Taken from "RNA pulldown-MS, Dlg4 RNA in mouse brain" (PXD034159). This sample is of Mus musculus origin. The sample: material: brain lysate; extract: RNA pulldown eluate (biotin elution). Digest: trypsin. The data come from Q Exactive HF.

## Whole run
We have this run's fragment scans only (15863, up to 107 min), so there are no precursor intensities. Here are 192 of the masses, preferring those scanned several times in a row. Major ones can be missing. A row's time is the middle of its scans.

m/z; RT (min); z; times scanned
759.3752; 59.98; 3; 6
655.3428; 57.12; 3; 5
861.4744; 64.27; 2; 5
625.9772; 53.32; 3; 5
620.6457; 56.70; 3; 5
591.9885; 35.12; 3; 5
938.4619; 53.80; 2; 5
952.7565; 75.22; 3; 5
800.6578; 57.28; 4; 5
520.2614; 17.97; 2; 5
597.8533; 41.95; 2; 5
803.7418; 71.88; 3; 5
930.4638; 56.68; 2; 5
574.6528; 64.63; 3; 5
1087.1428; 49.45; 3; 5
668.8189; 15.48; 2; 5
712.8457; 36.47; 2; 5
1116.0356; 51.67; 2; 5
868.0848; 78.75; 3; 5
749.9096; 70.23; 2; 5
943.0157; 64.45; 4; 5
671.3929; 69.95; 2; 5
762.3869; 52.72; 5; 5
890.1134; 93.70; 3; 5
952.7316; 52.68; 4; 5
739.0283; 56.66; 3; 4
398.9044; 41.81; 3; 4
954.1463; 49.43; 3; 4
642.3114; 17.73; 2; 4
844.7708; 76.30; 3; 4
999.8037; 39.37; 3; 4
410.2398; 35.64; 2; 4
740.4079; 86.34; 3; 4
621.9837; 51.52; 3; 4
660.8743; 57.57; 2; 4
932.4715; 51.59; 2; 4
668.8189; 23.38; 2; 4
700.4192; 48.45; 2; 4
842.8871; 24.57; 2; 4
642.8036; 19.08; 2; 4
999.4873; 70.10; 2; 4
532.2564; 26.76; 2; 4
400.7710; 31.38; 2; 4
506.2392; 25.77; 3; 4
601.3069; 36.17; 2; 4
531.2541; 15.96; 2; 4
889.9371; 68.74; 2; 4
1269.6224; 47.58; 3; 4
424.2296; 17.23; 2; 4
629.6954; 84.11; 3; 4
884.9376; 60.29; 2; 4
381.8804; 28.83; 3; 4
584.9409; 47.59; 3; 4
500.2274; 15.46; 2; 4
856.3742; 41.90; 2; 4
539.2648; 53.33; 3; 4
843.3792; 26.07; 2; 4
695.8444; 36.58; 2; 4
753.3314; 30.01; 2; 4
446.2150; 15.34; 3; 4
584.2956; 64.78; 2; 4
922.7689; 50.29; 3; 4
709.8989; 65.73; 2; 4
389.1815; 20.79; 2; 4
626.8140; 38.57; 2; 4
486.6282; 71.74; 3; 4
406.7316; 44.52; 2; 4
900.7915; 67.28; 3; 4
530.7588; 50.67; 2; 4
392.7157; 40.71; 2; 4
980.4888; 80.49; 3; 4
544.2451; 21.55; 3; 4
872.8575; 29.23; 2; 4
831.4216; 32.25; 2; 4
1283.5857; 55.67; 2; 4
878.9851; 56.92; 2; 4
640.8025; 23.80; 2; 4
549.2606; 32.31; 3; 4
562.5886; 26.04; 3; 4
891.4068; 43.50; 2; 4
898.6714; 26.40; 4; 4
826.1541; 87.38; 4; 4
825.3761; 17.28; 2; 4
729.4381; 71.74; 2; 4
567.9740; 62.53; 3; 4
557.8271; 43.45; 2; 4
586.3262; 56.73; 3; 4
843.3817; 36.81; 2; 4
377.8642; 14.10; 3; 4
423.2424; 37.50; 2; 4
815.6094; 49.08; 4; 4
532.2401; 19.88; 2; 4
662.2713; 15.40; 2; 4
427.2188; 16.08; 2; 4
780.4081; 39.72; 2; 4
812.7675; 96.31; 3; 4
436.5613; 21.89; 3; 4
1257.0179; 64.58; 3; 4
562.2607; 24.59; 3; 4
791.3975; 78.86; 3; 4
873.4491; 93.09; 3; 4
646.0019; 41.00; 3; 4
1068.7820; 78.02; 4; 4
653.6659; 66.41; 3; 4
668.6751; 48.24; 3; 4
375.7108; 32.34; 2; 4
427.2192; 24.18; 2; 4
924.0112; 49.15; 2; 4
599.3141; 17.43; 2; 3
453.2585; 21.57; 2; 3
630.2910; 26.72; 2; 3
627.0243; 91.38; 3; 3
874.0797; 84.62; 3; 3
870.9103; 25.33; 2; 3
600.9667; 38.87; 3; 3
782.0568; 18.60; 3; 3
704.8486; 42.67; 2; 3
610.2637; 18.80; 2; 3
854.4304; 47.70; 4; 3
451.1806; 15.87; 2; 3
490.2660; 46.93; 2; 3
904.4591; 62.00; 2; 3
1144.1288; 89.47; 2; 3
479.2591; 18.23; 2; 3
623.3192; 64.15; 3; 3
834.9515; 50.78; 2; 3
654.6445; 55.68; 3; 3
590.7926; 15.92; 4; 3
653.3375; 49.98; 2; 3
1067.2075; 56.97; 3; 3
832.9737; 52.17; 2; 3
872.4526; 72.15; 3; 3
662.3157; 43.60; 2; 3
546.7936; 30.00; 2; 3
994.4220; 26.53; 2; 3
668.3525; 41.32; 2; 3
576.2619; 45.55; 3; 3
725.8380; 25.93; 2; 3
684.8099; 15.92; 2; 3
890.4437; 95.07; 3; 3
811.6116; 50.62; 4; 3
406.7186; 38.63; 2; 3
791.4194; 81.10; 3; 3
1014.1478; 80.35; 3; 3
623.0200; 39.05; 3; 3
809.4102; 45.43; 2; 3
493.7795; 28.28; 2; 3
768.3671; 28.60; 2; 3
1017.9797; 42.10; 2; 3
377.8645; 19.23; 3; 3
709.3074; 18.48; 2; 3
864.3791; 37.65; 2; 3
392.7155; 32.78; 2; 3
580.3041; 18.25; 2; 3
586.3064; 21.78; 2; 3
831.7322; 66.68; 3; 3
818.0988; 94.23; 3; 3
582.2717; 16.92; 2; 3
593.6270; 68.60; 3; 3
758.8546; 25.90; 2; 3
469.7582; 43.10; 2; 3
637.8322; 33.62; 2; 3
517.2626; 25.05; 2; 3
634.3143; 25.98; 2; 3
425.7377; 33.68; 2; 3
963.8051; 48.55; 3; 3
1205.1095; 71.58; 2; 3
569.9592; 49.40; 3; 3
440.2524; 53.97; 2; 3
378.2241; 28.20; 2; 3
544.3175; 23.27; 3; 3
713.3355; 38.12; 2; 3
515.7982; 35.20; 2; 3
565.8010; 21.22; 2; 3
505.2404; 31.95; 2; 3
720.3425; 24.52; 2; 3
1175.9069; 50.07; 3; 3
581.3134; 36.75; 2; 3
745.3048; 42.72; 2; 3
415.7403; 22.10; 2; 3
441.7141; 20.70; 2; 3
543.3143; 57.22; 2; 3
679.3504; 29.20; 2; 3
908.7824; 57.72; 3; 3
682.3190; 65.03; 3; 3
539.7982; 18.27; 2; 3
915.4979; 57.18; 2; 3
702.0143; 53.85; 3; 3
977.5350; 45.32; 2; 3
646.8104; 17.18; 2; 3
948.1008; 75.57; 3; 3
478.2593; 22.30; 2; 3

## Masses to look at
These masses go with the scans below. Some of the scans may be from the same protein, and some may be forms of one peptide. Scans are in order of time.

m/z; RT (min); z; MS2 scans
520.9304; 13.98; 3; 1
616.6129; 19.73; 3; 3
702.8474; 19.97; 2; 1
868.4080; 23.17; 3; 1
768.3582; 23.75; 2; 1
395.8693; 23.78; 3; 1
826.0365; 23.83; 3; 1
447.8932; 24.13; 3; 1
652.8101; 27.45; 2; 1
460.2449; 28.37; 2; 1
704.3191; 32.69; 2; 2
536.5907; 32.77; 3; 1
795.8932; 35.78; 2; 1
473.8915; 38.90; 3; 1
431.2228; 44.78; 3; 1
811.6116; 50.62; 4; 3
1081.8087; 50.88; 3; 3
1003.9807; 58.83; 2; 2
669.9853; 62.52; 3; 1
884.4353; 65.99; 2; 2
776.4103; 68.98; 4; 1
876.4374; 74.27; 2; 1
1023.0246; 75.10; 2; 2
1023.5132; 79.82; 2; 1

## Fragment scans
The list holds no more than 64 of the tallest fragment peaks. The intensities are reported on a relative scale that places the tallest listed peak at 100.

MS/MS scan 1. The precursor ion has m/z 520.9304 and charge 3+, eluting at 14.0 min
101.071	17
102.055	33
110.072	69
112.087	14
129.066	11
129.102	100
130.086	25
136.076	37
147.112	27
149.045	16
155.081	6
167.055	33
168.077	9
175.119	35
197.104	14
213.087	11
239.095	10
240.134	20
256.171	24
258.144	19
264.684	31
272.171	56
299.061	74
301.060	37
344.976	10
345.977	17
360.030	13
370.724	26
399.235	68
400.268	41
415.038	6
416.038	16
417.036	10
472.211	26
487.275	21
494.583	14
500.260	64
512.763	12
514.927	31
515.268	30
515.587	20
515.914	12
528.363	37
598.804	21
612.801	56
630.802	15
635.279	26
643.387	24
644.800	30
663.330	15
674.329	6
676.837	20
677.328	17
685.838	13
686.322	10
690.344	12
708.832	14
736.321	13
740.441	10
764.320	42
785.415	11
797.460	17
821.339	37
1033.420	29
Best match: GREEYEGPN(+0.98)KKPR 99%
Protein: Splicing factor, proline- and glutamine-rich (Sfpq, Q8VIJ6)
Peak assignments: y1 = 175.119; y2 = 272.171; y3 = 400.268; y4 = 528.363; y4^2+ = 264.684; y5 = 643.387; y6 = 740.441; y6^2+ = 370.724; y7 = 797.460; y7^2+ = 399.235; y11^2+ = 674.329; b4 = 472.211; b5 = 635.279; b6 = 764.320; b7 = 821.339; b9 = 1033.420; y4-NH3^2+ = 256.171; b2-NH3 = 197.104; a6 = 736.321; precursor-H2O^3+ = 514.927; imm. E = 102.055; imm. R-NH3 = 112.087; imm. Y = 136.076

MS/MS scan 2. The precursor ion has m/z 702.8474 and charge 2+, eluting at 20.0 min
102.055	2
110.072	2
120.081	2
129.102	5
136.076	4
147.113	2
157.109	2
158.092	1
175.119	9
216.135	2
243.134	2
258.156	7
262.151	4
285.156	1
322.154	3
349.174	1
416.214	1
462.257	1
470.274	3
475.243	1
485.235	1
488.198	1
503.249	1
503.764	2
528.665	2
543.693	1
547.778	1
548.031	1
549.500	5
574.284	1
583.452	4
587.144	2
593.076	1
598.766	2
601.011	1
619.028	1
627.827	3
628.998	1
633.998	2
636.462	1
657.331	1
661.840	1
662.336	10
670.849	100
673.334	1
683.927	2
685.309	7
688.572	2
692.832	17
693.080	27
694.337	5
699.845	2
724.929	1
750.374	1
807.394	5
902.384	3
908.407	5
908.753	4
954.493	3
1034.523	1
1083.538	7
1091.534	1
Best match: RALEQQVEEM(+15.99)R 90%
Protein: Myosin-10 (Myh10, Q61879)
Peak assignments: y1 = 175.119; y2 = 322.154; b4 = 470.274; b8 = 954.493; b9 = 1083.538; y1-H2O = 157.109; y1-NH3 = 158.092; y2-CH4SO = 258.156; precursor-CH4SO^2+ = 670.849; precursor-NH3^2+ = 694.337; imm. E = 102.055

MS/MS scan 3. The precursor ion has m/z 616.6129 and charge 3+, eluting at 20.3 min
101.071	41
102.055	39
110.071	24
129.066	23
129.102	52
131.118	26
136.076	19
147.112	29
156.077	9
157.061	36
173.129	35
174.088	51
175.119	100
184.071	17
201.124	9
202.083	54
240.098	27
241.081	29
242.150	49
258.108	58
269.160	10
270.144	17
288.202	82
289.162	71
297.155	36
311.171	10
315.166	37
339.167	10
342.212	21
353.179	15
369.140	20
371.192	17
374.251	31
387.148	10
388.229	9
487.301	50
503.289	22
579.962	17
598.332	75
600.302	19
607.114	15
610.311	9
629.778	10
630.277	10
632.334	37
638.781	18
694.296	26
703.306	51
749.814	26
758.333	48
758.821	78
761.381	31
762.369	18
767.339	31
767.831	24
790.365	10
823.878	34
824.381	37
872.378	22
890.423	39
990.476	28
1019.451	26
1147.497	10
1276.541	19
Best match: NSLQEQ(+0.98)QEEEEEARK 55%; else NSLQEQQ(+0.98)EEEEEARK 40%
The peaks do not settle the modification site.
Protein: Myosin-10 (Myh10, Q61879)
Peak assignments under the best match: y1 = 147.112; y3 = 374.251; y4 = 503.289; y5 = 632.334; y6 = 761.381; y7 = 890.423; y8 = 1019.451; y10 = 1276.541; y10^2+ = 638.781; y11^2+ = 703.306; y12^2+ = 767.339; y13^2+ = 823.878; b2 = 202.083; b3 = 315.166; y1-H2O = 129.102; y10-H2O^2+ = 629.778; y10-NH3^2+ = 630.277; y11-H2O^2+ = 694.296; y12-H2O^2+ = 758.333; y12-NH3^2+ = 758.821; b2-H2O = 184.071; b3-H2O = 297.155; a2 = 174.088; internal LQE-H2O = 353.179; internal QEQ(+0.98)-H2O = 369.140; internal LQE = 371.192; internal QEQ(+0.98) = 387.148; imm. Q = 101.071; imm. E = 102.055; y13^2+ isotope = 824.381

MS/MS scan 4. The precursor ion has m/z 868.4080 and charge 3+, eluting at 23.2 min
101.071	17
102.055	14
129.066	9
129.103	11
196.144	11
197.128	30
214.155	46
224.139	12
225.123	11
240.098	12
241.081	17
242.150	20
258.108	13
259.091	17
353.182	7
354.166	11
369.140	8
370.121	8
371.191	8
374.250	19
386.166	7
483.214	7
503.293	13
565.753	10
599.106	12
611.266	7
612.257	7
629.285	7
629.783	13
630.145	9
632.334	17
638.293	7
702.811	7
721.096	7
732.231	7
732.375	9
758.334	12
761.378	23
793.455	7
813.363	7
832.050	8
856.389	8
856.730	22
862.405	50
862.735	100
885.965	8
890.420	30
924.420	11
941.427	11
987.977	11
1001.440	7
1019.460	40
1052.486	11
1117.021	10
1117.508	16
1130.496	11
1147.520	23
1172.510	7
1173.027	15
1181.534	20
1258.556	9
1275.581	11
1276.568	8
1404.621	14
Best match: QLEEEKNSLQEQQEEEEEARK 99%
Protein: Myosin-10 (Myh10, Q61879)
Peak assignments: y3 = 374.250; y4 = 503.293; y5 = 632.334; y6 = 761.378; y7 = 890.420; y8 = 1019.460; y9 = 1147.520; y10 = 1275.581; y10^2+ = 638.293; y11 = 1404.621; y11^2+ = 702.811; y16^2+ = 987.977; y17^2+ = 1052.486; y18^2+ = 1117.021; y19^2+ = 1181.534; b2 = 242.150; b3 = 371.191; y1-H2O = 129.103; y9-NH3 = 1130.496; y9-NH3^2+ = 565.753; y10-NH3 = 1258.556; y10-NH3^2+ = 629.783; y12-NH3^2+ = 758.334; y19-NH3^2+ = 1173.027; b2-H2O = 224.139; b2-NH3 = 225.123; b3-H2O = 353.182; b3-NH3 = 354.166; b5-H2O = 611.266; b8-NH3 = 941.427; a1 = 101.071; a2 = 214.155; precursor-H2O^3+ = 862.405; precursor-NH3^3+ = 862.735; internal QE-H2O = 240.098; internal EE-H2O = 241.081; internal QE = 258.108; internal EE = 259.091; internal QEQ = 386.166; imm. E = 102.055

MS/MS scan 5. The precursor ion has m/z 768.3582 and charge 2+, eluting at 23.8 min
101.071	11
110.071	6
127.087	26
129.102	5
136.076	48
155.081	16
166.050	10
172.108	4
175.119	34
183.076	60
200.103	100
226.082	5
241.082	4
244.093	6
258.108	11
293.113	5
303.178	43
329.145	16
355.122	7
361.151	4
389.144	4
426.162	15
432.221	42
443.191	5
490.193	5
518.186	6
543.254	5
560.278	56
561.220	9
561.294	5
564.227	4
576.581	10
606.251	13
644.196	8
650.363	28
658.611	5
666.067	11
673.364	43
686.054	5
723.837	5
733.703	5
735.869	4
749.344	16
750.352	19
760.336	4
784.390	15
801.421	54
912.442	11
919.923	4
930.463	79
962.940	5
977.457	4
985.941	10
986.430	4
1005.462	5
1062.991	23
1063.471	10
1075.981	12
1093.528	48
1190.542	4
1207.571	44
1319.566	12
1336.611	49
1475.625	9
Best match: AQENYEQLQEQR 99%
Protein: Coiled-coil domain-containing protein 177 (Ccdc177, Q3UHB8)
Peak assignments: y1 = 175.119; y2 = 303.178; y3 = 432.221; y4 = 560.278; y5 = 673.364; y6 = 801.421; y7 = 930.463; y8 = 1093.528; y9 = 1207.571; y10 = 1336.611; b2 = 200.103; b3 = 329.145; b4 = 443.191; b5 = 606.251; y4-NH3 = 543.254; y6-NH3 = 784.390; y9-NH3 = 1190.542; y11-H2O^2+ = 723.837; b2-NH3 = 183.076; b4-NH3 = 426.162; a2 = 172.108; internal EN-H2O = 226.082; internal EN = 244.093; internal QE = 258.108; internal YE = 293.113; imm. Q = 101.071; imm. Y = 136.076

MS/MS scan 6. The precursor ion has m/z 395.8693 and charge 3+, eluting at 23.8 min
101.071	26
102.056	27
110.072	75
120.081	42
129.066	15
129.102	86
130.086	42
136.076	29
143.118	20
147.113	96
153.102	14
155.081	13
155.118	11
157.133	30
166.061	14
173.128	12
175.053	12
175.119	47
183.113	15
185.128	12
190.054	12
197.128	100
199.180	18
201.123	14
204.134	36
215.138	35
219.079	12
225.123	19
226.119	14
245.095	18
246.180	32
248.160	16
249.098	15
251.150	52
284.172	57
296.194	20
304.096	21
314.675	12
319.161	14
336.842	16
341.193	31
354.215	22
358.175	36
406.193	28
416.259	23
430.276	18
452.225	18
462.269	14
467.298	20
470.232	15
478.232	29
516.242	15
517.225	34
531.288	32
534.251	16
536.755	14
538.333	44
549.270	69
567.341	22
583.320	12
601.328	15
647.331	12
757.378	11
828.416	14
Best match: LPM(+15.99)ASSLEHGK 99%
Protein: Spectrin beta chain (Sptbn2, Q68FG2)
Peak assignments: y1 = 147.113; y2 = 204.134; y3 = 341.193; y4 = 470.232; y5 = 583.320; y7 = 757.378; y8 = 828.416; y10^2+ = 536.755; b3 = 358.175; b5 = 516.242; y1-H2O = 129.102; y1-NH3 = 130.086; y4-H2O = 452.225; y8-NH3^2+ = 406.193; imm. E = 102.056; imm. H = 110.072

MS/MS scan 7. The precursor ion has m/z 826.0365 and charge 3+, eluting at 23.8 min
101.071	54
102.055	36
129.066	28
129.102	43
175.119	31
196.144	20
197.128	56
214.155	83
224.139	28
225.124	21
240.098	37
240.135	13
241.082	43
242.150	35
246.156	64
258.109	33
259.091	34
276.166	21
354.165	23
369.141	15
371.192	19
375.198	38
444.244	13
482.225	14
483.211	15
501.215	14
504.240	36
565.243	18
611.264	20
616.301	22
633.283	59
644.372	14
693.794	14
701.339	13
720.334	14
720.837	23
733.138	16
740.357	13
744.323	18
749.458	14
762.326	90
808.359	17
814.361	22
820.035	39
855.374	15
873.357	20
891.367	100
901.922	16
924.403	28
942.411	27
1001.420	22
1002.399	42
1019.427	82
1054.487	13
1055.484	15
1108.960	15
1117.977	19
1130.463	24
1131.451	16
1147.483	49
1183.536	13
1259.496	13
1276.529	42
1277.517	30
Relative to scan 4, this peptide measures about 127.11 Da lighter. Shared peaks include that scan's b2 and b3. Moved by the same mass, divided by the ion's charge: scan 4's y19^2+ to 1117.977 (y18^2+ here).
Best match: QLEEEKN(+0.98)SLQEQQEEEEEAR 98%
Protein: Myosin-10 (Myh10, Q61879)
Peak assignments: y1 = 175.119; y2 = 246.156; y3 = 375.198; y4 = 504.240; y5 = 633.283; y6 = 762.326; y7 = 891.367; y8 = 1019.427; y9 = 1147.483; y10 = 1276.529; y18^2+ = 1117.977; b2 = 242.150; b3 = 371.192; y7-H2O = 873.357; y8-H2O = 1001.420; y8-NH3 = 1002.399; y8-H2O^2+ = 501.215; y9-NH3 = 1130.463; y9-H2O^2+ = 565.243; y10-NH3 = 1259.496; y11-H2O^2+ = 693.794; b2-H2O = 224.139; b2-NH3 = 225.124; b3-NH3 = 354.165; b4-H2O = 482.225; b4-NH3 = 483.211; b5-H2O = 611.264; b7-NH3 = 855.374; b8-NH3 = 942.411; b9-NH3 = 1055.484; b10-NH3 = 1183.536; b12-H2O^2+ = 720.334; a1 = 101.071; a2 = 214.155; precursor-H2O^3+ = 820.035; internal QE-H2O = 240.098; internal EE-H2O = 241.082; internal QE = 258.109; internal EE = 259.091; internal KN(+0.98)SL = 444.244; imm. E = 102.055; b12-H2O^2+ isotope = 720.837

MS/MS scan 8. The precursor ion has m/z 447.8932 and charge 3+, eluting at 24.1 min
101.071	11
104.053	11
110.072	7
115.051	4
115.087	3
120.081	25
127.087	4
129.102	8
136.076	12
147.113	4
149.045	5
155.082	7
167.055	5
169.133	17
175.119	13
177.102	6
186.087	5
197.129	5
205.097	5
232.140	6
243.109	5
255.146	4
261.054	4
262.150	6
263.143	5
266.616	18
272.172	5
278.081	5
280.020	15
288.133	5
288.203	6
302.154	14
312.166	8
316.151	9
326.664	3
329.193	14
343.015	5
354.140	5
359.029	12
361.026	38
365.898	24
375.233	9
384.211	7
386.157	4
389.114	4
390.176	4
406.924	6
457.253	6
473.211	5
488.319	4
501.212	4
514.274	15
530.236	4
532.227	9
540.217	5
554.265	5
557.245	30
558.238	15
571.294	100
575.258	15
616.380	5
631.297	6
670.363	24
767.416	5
Best match: FGQGGAGPVGGQGPR 99%
Protein: Splicing factor, proline- and glutamine-rich (Sfpq, Q8VIJ6)
Peak assignments: y1 = 175.119; y2 = 272.172; y3 = 329.193; y4 = 457.253; y5 = 514.274; y6 = 571.294; y7 = 670.363; y8 = 767.416; y8^2+ = 384.211; b2 = 205.097; b4 = 390.176; b7 = 575.258; y2-NH3 = 255.146; y3-NH3 = 312.166; y6-NH3 = 554.265; b6-NH3 = 501.212; b7-H2O = 557.245; a2 = 177.102; internal GG = 115.051; internal GP-CO = 127.087; internal GP = 155.082; internal PV-CO = 169.133; internal GQ = 186.087; internal PV = 197.129; internal GQG = 243.109; imm. Q = 101.071; imm. F = 120.081

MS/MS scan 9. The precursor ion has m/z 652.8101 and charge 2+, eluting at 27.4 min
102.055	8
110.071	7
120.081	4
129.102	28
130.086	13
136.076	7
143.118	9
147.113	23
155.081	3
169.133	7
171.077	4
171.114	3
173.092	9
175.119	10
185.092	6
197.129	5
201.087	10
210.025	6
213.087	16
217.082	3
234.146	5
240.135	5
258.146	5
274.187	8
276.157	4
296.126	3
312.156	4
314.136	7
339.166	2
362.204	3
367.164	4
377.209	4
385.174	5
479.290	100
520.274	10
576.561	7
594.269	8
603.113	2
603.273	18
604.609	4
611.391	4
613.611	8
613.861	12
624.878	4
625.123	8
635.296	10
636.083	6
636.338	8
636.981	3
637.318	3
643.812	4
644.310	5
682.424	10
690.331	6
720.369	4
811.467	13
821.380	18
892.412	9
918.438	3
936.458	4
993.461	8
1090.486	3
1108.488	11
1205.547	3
Best match: VPDTAWDGTQSK 99%
Protein: Spectrin beta chain (Sptbn2, Q68FG2)
Peak assignments: y1 = 147.113; y2 = 234.146; y3 = 362.204; y5 = 520.274; y6 = 635.296; y7 = 821.380; y8 = 892.412; y9 = 993.461; y10 = 1108.488; y11 = 1205.547; y11^2+ = 603.273; b2 = 197.129; b3 = 312.156; y1-H2O = 129.102; y1-NH3 = 130.086; y10-H2O = 1090.486; y11-H2O^2+ = 594.269; a2 = 169.133; precursor-H2O^2+ = 643.812; internal PDT-H2O = 296.126; internal PDT = 314.136; internal PDTA = 385.174; precursor-H2O^2+ isotope = 644.310

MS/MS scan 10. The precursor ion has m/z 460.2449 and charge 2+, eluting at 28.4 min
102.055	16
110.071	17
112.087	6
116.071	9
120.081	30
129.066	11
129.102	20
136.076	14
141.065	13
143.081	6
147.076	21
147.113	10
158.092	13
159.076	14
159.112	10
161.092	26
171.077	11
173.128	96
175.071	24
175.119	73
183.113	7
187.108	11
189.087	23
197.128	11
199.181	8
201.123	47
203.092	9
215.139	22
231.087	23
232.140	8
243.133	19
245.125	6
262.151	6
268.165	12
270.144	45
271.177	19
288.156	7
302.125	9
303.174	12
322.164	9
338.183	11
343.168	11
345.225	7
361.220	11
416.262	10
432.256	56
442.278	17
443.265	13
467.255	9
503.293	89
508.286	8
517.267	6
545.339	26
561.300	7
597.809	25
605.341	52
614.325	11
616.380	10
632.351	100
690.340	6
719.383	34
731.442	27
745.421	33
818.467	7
Best match: SSLEASLGR 99%
Protein: Coiled-coil domain-containing protein 177 (Ccdc177, Q3UHB8)
Peak assignments: y1 = 175.119; y2 = 232.140; y3 = 345.225; y4 = 432.256; y5 = 503.293; y7 = 745.421; b2 = 175.071; b3 = 288.156; y1-NH3 = 158.092; y6-H2O = 614.325; b3-H2O = 270.144; a2 = 147.076; imm. E = 102.055; imm. R-NH3 = 112.087
Further peaks fit a co-eluting peptide: TSVSLAVSR, charge 2, m/z 460.26; its peaks: b2 = 189.087; y2 = 262.151; y3 = 361.220; y5 = 545.339; y7 = 731.442; y8 = 818.467

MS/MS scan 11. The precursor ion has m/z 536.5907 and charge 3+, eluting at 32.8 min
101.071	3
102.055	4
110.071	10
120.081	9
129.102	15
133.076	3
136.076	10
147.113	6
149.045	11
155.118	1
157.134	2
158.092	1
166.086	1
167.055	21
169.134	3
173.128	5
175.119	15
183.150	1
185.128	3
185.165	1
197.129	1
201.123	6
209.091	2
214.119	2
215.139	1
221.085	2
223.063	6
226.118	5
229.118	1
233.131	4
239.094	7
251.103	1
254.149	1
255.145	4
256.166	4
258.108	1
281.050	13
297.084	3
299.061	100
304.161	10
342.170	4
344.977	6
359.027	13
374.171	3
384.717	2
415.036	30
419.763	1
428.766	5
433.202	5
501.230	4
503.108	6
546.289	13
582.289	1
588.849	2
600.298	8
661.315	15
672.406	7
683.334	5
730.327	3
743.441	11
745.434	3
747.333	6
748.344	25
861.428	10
Best match: N(+0.98)KQEVM(+15.99)ISDLEER 60%; else NKQ(+0.98)EVM(+15.99)ISDLEER 35%
The peaks do not settle the modification site.
Protein: Myosin-10 (Myh10, Q61879)
Peak assignments under the best match: y1 = 175.119; y2 = 304.161; y3 = 433.202; y4 = 546.289; y5 = 661.315; y6 = 748.344; y7 = 861.428; b4 = 501.230; b5 = 600.298; b6 = 747.333; b6^2+ = 374.171; y1-NH3 = 158.092; b2-H2O = 226.118; b5-H2O = 582.289; b6-CH4SO = 683.334; imm. Q = 101.071; imm. E = 102.055

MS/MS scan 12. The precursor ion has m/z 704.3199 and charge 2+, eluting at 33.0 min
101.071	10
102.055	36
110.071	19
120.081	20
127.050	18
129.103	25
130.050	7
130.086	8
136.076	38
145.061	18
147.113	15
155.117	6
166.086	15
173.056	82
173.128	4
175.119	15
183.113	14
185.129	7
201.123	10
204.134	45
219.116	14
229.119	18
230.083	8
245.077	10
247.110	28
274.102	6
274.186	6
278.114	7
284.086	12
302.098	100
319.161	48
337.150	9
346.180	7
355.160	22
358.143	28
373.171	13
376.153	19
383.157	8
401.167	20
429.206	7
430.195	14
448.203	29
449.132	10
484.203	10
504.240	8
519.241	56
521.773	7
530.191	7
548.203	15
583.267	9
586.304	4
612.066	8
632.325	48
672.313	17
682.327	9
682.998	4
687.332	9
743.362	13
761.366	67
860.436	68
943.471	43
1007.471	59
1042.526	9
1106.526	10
Best match: GDEVM(+15.99)VELAEN(+0.98)GK 99%
Protein: Myosin-10 (Myh10, Q61879)
Peak assignments: y1 = 147.113; y2 = 204.134; y3 = 319.161; y4 = 448.203; y5 = 519.241; y6 = 632.325; y7 = 761.366; y8 = 860.436; y9 = 1007.471; y9^2+ = 504.240; b2 = 173.056; b3 = 302.098; b4 = 401.167; b5 = 548.203; y1-H2O = 129.103; y1-NH3 = 130.086; y4-H2O = 430.195; y7-H2O = 743.362; y9-CH4SO = 943.471; b3-H2O = 284.086; b4-H2O = 383.157; b5-CH4SO = 484.203; b5-H2O = 530.191; a2 = 145.061; a3 = 274.102; a4 = 373.171; internal LA = 185.129; internal EV-CO = 201.123; internal VM(+15.99)-CO = 219.116; internal EV = 229.119; internal DE = 245.077; internal VM(+15.99) = 247.110; internal VM(+15.99)V = 346.180; internal EVM(+15.99)-H2O = 358.143; internal EVM(+15.99) = 376.153; imm. E = 102.055

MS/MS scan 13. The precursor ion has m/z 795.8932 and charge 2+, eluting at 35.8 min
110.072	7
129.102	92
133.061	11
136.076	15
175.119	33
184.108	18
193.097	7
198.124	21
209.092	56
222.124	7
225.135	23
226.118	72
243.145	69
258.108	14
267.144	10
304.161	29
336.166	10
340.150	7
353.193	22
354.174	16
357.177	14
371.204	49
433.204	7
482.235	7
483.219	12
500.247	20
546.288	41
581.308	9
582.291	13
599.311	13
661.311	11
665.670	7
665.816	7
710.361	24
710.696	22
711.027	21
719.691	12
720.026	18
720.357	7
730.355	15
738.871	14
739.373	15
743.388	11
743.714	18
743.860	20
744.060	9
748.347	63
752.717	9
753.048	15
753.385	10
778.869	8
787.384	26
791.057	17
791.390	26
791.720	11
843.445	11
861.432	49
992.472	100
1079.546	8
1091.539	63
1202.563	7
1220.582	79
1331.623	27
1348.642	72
Best match: NKQEVMISDLEER 99%
Protein: Myosin-10 (Myh10, Q61879)
Peak assignments: y1 = 175.119; y2 = 304.161; y3 = 433.204; y4 = 546.288; y5 = 661.311; y6 = 748.347; y7 = 861.432; y8 = 992.472; y9 = 1091.539; y10 = 1220.582; y11 = 1348.642; y12^2+ = 738.871; b2 = 243.145; b3 = 371.204; b4 = 500.247; b5 = 599.311; b6 = 730.355; b7 = 843.445; y10-H2O = 1202.563; y11-NH3 = 1331.623; y11-H2O^2+ = 665.816; b2-H2O = 225.135; b2-NH3 = 226.118; b3-H2O = 353.193; b3-NH3 = 354.174; b4-H2O = 482.235; b4-NH3 = 483.219; b5-H2O = 581.308; b5-NH3 = 582.291; precursor-NH3^2+ = 787.384; internal QE = 258.108; internal QEV = 357.177; y12^2+ isotope = 739.373

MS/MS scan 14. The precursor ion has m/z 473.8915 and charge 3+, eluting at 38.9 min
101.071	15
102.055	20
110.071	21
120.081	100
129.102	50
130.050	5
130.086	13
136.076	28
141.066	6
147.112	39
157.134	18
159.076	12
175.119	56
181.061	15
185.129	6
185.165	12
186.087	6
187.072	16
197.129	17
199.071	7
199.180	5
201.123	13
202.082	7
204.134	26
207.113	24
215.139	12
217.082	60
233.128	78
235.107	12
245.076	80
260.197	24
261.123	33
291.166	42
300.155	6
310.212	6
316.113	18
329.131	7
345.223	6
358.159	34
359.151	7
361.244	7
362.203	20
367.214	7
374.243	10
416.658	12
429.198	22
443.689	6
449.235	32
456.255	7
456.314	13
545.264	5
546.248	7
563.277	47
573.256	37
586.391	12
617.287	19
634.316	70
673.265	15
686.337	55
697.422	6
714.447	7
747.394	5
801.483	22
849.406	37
Best match: DELADEIANSASGK 99%
Protein: Myosin-10 (Myh10, Q61879)
Peak assignments: y1 = 147.112; y2 = 204.134; y3 = 291.166; y4 = 362.203; y5 = 449.235; y6 = 563.277; y7 = 634.316; y8 = 747.394; b2 = 245.076; b3 = 358.159; b4 = 429.198; b6 = 673.265; y1-H2O = 129.102; y1-NH3 = 130.086; y6-H2O = 545.264; y6-NH3 = 546.248; y7-NH3 = 617.287; a2 = 217.082; internal LAD = 300.155; internal ADE = 316.113; imm. E = 102.055

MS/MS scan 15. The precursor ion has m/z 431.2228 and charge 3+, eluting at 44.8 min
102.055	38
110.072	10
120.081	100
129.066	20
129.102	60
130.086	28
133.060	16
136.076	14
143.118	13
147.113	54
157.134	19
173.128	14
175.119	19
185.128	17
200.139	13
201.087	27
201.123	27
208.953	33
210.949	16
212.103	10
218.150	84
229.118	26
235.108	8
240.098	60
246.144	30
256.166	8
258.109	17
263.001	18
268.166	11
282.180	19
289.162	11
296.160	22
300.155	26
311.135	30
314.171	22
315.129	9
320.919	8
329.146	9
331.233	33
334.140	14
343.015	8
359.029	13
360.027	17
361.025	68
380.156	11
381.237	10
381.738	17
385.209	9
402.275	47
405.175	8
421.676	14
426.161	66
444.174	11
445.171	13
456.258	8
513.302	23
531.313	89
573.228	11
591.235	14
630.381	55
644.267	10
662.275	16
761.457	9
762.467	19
Best match: EQADFAVEALAK 99%
Protein: Myosin-10 (Myh10, Q61879)
Peak assignments: y1 = 147.113; y2 = 218.150; y3 = 331.233; y4 = 402.275; y5 = 531.313; y6 = 630.381; b2 = 258.109; b3 = 329.146; b4 = 444.174; b5 = 591.235; b6 = 662.275; y1-H2O = 129.102; y1-NH3 = 130.086; y2-H2O = 200.139; y2-NH3 = 201.123; y5-H2O = 513.302; b2-H2O = 240.098; b3-H2O = 311.135; b4-H2O = 426.161; b5-H2O = 573.228; b6-H2O = 644.267; a1 = 102.055; internal AL-CO = 157.134; internal AL = 185.128; internal EA = 201.087; internal VE = 229.118; internal ALA = 256.166; internal EAL-H2O = 296.160; internal AVE = 300.155; internal EAL = 314.171; internal QAD = 315.129; internal ADF = 334.140; internal EALA = 385.209; internal ADFA = 405.175; imm. F = 120.081

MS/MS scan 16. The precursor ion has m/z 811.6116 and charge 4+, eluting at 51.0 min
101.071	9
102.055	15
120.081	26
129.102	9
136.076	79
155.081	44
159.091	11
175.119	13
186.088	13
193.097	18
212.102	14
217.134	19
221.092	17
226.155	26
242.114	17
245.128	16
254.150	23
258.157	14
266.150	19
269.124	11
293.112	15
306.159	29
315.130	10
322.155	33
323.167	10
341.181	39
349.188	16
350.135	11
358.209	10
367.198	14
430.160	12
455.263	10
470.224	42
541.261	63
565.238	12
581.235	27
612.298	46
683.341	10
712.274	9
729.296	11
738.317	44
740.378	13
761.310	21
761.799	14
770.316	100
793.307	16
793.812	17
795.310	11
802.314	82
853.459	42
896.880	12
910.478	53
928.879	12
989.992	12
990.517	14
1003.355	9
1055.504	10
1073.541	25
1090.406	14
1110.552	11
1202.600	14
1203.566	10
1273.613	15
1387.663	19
Best match: FPPLGGGGGIGYEANPGVPPATM(+15.99)SGSMM(+31.99)GSDMR 50%; else FPPLGGGGGIGYEANPGVPPATM(+15.99)SGSM(+31.99)MGSDMR 35%
The peaks do not settle the modification site.
Protein: Splicing factor, proline- and glutamine-rich (Sfpq, Q8VIJ6)
Peak assignments under the best match: y1 = 175.119; y2 = 306.159; y5 = 565.238; y7^2+ = 430.160; y9 = 1003.355; y10 = 1090.406; y15^2+ = 802.314; y18^2+ = 928.879; b2 = 245.128; b4 = 455.263; b8 = 683.341; b9 = 740.378; b10 = 853.459; b11 = 910.478; b12 = 1073.541; b13 = 1202.600; b14 = 1273.613; b15 = 1387.663; y15-CH4SO^2+ = 770.316; y15-H2O^2+ = 793.307; y15-NH3^2+ = 793.812; y18-CH4SO^2+ = 896.880; a2 = 217.134; internal PGV = 254.150; internal PPA = 266.150; internal NPG = 269.124; internal EAN = 315.130; internal GYE = 350.135; internal PPAT = 367.198; imm. E = 102.055; imm. F = 120.081; imm. Y = 136.076

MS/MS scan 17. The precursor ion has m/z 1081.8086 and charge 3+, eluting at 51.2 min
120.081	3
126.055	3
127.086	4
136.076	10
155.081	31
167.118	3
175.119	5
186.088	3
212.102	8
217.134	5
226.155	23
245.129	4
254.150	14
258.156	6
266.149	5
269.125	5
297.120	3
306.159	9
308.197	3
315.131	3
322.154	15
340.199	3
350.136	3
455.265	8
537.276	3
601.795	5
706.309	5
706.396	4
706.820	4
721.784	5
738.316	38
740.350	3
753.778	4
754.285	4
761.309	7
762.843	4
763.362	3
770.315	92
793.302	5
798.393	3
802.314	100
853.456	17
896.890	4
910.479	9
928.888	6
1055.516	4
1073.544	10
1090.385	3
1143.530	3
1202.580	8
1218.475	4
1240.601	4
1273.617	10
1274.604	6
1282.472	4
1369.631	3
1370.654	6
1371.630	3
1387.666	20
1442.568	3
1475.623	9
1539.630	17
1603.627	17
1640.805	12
Best match: FPPLGGGGGIGYEANPGVPPATM(+15.99)SGSMM(+31.99)GSDMR 20%; else FPPLGGGGGIGYEANPGVPPATM(+15.99)SGSM(+31.99)MGSDMR 20%
The peaks do not settle the modification site.
Protein: Splicing factor, proline- and glutamine-rich (Sfpq, Q8VIJ6), if the peptide is right
Peak assignments under the best match: y1 = 175.119; y2 = 306.159; y15 = 1603.627; y15^2+ = 802.314; y18^2+ = 928.888; b2 = 245.129; b4 = 455.265; b10 = 853.456; b11 = 910.479; b12 = 1073.544; b13 = 1202.580; b14 = 1273.617; b15 = 1387.666; b18 = 1640.805; y14-CH4SO = 1442.568; y15-CH4SO = 1539.630; y15-CH4SO^2+ = 770.315; y15-H2O^2+ = 793.302; y18-CH4SO^2+ = 896.890; a2 = 217.134; internal PG-CO = 127.086; internal PG = 155.081; internal AN = 186.088; internal NP = 212.102; internal PGV = 254.150; internal PPA = 266.149; internal NPG = 269.125; internal EAN-H2O = 297.120; internal PPL = 308.197; internal EAN = 315.131; internal GYE = 350.136; imm. F = 120.081; imm. Y = 136.076

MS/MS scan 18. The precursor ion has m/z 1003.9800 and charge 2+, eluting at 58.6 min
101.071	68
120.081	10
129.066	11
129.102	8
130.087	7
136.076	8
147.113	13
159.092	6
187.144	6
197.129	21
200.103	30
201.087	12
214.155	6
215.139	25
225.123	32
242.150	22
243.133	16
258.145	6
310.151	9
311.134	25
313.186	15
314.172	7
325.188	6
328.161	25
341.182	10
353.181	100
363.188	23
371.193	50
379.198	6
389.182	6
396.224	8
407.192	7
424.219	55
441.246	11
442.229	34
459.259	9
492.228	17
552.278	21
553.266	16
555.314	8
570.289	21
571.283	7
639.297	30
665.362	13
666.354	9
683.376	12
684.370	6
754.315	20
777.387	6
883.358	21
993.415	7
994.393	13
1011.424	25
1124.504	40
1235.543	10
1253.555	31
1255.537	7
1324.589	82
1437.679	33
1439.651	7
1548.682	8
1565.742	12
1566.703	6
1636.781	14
Best match: ELQAQIAELQEDFESEK 99%
Protein: Myosin-10 (Myh10, Q61879)
Peak assignments: y1 = 147.113; y3 = 363.188; y4 = 492.228; y5 = 639.297; y6 = 754.315; y7 = 883.358; y8 = 1011.424; y9 = 1124.504; y10 = 1253.555; y11 = 1324.589; y12 = 1437.679; y13 = 1565.742; y14 = 1636.781; b2 = 243.133; b3 = 371.193; b4 = 442.229; b5 = 570.289; b6 = 683.376; y1-H2O = 129.102; y1-NH3 = 130.087; y2-H2O = 258.145; y8-H2O = 993.415; y8-NH3 = 994.393; y10-H2O = 1235.543; y13-NH3 = 1548.682; b2-H2O = 225.123; b3-H2O = 353.181; b4-H2O = 424.219; b5-H2O = 552.278; b5-NH3 = 553.266; b6-H2O = 665.362; b6-NH3 = 666.354; a2 = 215.139; internal QA = 200.103; internal AE = 201.087; internal LQ-CO = 214.155; internal LQ = 242.150; internal LQA = 313.186; internal IAE = 314.172; internal QAQ = 328.161; internal LQAQ = 441.246; imm. Q = 101.071; imm. F = 120.081

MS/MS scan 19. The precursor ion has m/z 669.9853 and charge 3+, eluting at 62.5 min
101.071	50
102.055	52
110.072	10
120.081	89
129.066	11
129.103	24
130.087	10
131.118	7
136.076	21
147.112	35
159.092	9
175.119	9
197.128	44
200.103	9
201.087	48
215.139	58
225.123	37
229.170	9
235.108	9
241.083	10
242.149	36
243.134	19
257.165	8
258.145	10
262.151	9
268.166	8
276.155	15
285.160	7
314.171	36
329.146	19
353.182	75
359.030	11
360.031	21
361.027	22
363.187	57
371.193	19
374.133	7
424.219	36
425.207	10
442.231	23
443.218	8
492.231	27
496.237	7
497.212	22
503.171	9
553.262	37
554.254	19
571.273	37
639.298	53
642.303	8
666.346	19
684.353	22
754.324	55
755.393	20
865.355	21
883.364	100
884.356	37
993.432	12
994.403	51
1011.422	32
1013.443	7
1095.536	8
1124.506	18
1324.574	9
Against scan 18, this peptide measures about 0.99 Da heavier. Shared peaks include that scan's y3, y4, y5, y6, y7, y8, y9 and y11. Shifted by that mass: scan 18's b5 to 571.273, b6 to 684.353.
Best match: ELQAQ(+0.98)IAELQEDFESEK 99%
Protein: Myosin-10 (Myh10, Q61879)
Peak assignments: y1 = 147.112; y2 = 276.155; y3 = 363.187; y4 = 492.231; y5 = 639.298; y6 = 754.324; y7 = 883.364; y8 = 1011.422; y9 = 1124.506; y11 = 1324.574; b2 = 243.134; b3 = 371.193; b4 = 442.231; b5 = 571.273; b6 = 684.353; b7 = 755.393; y1-H2O = 129.103; y1-NH3 = 130.087; y2-H2O = 258.145; y7-H2O = 865.355; y8-NH3 = 994.403; y8-H2O^2+ = 497.212; b2-H2O = 225.123; b3-H2O = 353.182; b4-H2O = 424.219; b4-NH3 = 425.207; b5-H2O = 553.262; b6-H2O = 666.346; a1 = 102.055; a2 = 215.139; internal QA = 200.103; internal AQ(+0.98) = 201.087; internal LQ = 242.149; internal AQ(+0.98)I = 314.171; internal QAQ(+0.98) = 329.146; imm. Q = 101.071; imm. F = 120.081

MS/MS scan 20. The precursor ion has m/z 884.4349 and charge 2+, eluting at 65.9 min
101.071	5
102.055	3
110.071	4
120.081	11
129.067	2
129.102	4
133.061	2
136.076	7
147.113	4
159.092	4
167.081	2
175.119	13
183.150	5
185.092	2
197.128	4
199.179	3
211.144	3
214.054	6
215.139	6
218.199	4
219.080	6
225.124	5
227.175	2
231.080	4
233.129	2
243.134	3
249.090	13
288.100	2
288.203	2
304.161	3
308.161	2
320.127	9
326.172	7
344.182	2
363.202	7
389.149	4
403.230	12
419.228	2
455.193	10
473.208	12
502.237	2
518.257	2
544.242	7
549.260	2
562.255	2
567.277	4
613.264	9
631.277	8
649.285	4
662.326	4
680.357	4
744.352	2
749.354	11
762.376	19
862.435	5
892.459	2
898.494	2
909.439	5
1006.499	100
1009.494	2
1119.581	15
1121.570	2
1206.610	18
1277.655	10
Best match: ELTM(+15.99)ASLPFPFDVER 99%
Protein: 5'-3' exoribonuclease 2 (Xrn2, Q9DBR1)
Peak assignments: y1 = 175.119; y2 = 304.161; y3 = 403.230; y4 = 518.257; y7 = 909.439; y9 = 1119.581; y10 = 1206.610; y11 = 1277.655; b2 = 243.134; b3 = 344.182; b5 = 562.255; b6 = 649.285; b7 = 762.376; b9 = 1006.499; b2-H2O = 225.124; b3-H2O = 326.172; b4-H2O = 473.208; b5-H2O = 544.242; b6-H2O = 631.277; b7-H2O = 744.352; a1 = 102.055; a2 = 215.139; internal LP-CO = 183.150; internal LP = 211.144; internal M(+15.99)A = 219.080; internal TM(+15.99)-H2O = 231.080; internal TM(+15.99) = 249.090; internal TM(+15.99)A = 320.127; imm. F = 120.081

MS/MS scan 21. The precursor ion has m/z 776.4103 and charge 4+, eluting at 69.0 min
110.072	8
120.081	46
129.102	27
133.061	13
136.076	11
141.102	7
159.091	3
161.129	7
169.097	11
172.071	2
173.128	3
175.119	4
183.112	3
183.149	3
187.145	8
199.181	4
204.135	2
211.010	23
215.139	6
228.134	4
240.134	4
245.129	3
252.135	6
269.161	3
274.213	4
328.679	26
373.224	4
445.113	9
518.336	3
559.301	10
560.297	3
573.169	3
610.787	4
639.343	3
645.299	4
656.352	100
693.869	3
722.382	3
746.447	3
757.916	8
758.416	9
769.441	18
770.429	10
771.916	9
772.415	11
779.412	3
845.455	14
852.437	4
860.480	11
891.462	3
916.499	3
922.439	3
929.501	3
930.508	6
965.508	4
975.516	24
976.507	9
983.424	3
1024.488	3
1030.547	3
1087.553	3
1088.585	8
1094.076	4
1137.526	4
Best match: GTKPFKPLEQLM(+15.99)GVFPAASGNFLPPTWR 90%
Protein: 5'-3' exoribonuclease 2 (Xrn2, Q9DBR1)
Peak assignments: y1 = 175.119; y4 = 559.301; y5 = 656.352; y5^2+ = 328.679; y6 = 769.441; y7 = 916.499; y8 = 1030.547; y9 = 1087.553; b12^2+ = 693.869; b13^2+ = 722.382; b14^2+ = 771.916; b15^2+ = 845.455; b17^2+ = 929.501; b21^2+ = 1094.076; b3-H2O = 269.161; internal PA-CO = 141.102; internal PA = 169.097; internal GN = 172.071; internal PAA = 240.134; internal PF = 245.129; internal KPF = 373.224; imm. F = 120.081; imm. W = 159.091; b14^2+ isotope = 772.415

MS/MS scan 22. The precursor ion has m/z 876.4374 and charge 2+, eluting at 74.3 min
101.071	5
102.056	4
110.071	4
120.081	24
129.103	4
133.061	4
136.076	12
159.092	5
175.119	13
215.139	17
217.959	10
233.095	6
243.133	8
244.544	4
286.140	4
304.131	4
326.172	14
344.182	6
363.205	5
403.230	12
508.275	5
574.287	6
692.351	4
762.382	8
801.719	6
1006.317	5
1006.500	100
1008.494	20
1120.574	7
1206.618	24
Relative to scan 20, the neutral mass is about 15.99 Da lighter. Recurring here: that scan's b2, b3, y1, y3 and y10.
Best match: ELTMASLPFPFDVER 99%
Protein: 5'-3' exoribonuclease 2 (Xrn2, Q9DBR1)
Peak assignments: y1 = 175.119; y3 = 403.230; y6 = 762.382; y8 = 1006.500; y10 = 1206.618; b2 = 243.133; b3 = 344.182; b3-H2O = 326.172; a1 = 102.056; a2 = 215.139; internal TM = 233.095; internal TMA = 304.131; imm. F = 120.081

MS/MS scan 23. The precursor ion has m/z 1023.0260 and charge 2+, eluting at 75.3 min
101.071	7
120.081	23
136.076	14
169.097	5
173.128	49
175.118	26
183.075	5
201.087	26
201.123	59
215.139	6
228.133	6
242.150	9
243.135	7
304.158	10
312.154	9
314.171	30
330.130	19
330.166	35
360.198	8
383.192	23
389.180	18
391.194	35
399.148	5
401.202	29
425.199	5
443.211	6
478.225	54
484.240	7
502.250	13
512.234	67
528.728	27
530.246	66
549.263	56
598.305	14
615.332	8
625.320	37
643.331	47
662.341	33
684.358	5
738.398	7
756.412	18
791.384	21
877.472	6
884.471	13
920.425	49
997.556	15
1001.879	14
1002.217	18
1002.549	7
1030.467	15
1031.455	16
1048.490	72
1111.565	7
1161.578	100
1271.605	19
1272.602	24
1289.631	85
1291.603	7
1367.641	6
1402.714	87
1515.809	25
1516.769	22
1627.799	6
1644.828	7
Best match: SLEAEILQLQEELASSER 99%
Protein: Myosin-10 (Myh10, Q61879)
Peak assignments: y1 = 175.118; y2 = 304.158; y3 = 391.194; y4 = 478.225; y5 = 549.263; y6 = 662.341; y7 = 791.384; y8 = 920.425; y9 = 1048.490; y10 = 1161.578; y11 = 1289.631; y12 = 1402.714; y13 = 1515.809; y14 = 1644.828; b2 = 201.123; b3 = 330.166; b4 = 401.202; b5 = 530.246; b6 = 643.331; b7 = 756.412; b8 = 884.471; b9 = 997.556; y9-H2O = 1030.467; y9-NH3 = 1031.455; y11-H2O = 1271.605; y11-NH3 = 1272.602; y14-NH3 = 1627.799; b3-H2O = 312.154; b4-H2O = 383.192; b5-H2O = 512.234; b6-H2O = 625.320; b7-H2O = 738.398; a2 = 173.128; a5 = 502.250; a6 = 615.332; internal EA-H2O = 183.075; internal EA = 201.087; internal LE-CO = 215.139; internal LQ = 242.150; internal LE = 243.135; internal LEA = 314.171; internal EAE = 330.130; internal LEAE = 443.211; imm. Q = 101.071

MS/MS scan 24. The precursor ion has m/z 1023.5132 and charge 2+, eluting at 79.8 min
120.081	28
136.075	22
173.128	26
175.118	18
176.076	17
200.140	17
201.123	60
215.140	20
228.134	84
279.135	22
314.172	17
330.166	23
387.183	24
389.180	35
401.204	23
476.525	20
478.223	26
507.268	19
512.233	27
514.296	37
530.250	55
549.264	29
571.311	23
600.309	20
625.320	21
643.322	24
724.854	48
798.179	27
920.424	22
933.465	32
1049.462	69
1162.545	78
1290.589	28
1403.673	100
Relative to scan 23, this peptide measures about 0.97 Da heavier. The peaks in common include that scan's b3, b4, b5, b6, y1, y4, y5 and y8. Moved by the same mass: scan 23's y9 to 1049.462, y10 to 1162.545, y11 to 1290.589, y12 to 1403.673.
Best match: SLEAEILQLQ(+0.98)EELASSER 99%
Protein: Myosin-10 (Myh10, Q61879)
Peak assignments: y1 = 175.118; y4 = 478.223; y5 = 549.264; y8 = 920.424; y9 = 1049.462; y10 = 1162.545; y11 = 1290.589; y12 = 1403.673; b2 = 201.123; b3 = 330.166; b4 = 401.204; b5 = 530.250; b6 = 643.322; b5-H2O = 512.233; b6-H2O = 625.320; a2 = 173.128; internal LEA = 314.172

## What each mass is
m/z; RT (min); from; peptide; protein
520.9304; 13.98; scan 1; GREEYEGPN(+0.98)KKPR; Sfpq
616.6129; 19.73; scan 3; NSLQEQ(+0.98)QEEEEEARK (site uncertain); Myh10
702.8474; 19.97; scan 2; RALEQQVEEM(+15.99)R; Myh10
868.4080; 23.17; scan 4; QLEEEKNSLQEQQEEEEEARK; Myh10
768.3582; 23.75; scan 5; AQENYEQLQEQR; Ccdc177
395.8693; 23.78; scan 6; LPM(+15.99)ASSLEHGK; Sptbn2
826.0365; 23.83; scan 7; QLEEEKN(+0.98)SLQEQQEEEEEAR; Myh10
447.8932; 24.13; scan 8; FGQGGAGPVGGQGPR; Sfpq
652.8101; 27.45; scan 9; VPDTAWDGTQSK; Sptbn2
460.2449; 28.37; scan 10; SSLEASLGR; Ccdc177
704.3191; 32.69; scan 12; GDEVM(+15.99)VELAEN(+0.98)GK; Myh10
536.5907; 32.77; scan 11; N(+0.98)KQEVM(+15.99)ISDLEER (site uncertain); Myh10
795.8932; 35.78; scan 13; NKQEVMISDLEER; Myh10
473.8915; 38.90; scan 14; DELADEIANSASGK; Myh10
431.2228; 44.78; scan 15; EQADFAVEALAK; Myh10
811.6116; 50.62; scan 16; FPPLGGGGGIGYEANPGVPPATM(+15.99)SGSMM(+31.99)GSDMR (site uncertain); Sfpq
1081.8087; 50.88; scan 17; FPPLGGGGGIGYEANPGVPPATM(+15.99)SGSMM(+31.99)GSDMR (only a guess); Sfpq, if the peptide is right
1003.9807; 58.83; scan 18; ELQAQIAELQEDFESEK; Myh10
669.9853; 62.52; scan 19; ELQAQ(+0.98)IAELQEDFESEK; Myh10
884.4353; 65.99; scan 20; ELTM(+15.99)ASLPFPFDVER; Xrn2
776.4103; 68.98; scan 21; GTKPFKPLEQLM(+15.99)GVFPAASGNFLPPTWR; Xrn2
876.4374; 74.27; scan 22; ELTMASLPFPFDVER; Xrn2
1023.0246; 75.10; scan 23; SLEAEILQLQEELASSER; Myh10
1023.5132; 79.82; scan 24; SLEAEILQLQ(+0.98)EELASSER; Myh10

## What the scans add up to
- Scans 1, 8 and 16: 3 peptides of Splicing factor, proline- and glutamine-rich (Sfpq, Q8VIJ6). These scans cover residues 623-655, 659-673 and 686-698 of its 699 residues. Scan 17 may belong here too.
- Scans 2, 3, 4, 7, 11, 12, 13, 14, 15, 18, 19, 23 and 24: 10 peptides of Myosin-10 (Myh10, Q61879). These scans cover residues 55-67, 415-426, 1030-1042, 1115-1131, 1340-1360, 1535-1545, 1684-1701 and 1711-1724 of its 1976 residues.
- Scans 5 and 10: 2 peptides of Coiled-coil domain-containing protein 177 (Ccdc177, Q3UHB8). These scans cover residues 531-551 of its 706 residues.
- Scans 6 and 9: 2 peptides of Spectrin beta chain (Sptbn2, Q68FG2). These scans cover residues 1508-1518 and 2118-2129 of its 2388 residues.
- Scans 20, 21 and 22: 2 peptides of 5'-3' exoribonuclease 2 (Xrn2, Q9DBR1). These scans cover residues 316-330 and 588-615 of its 951 residues.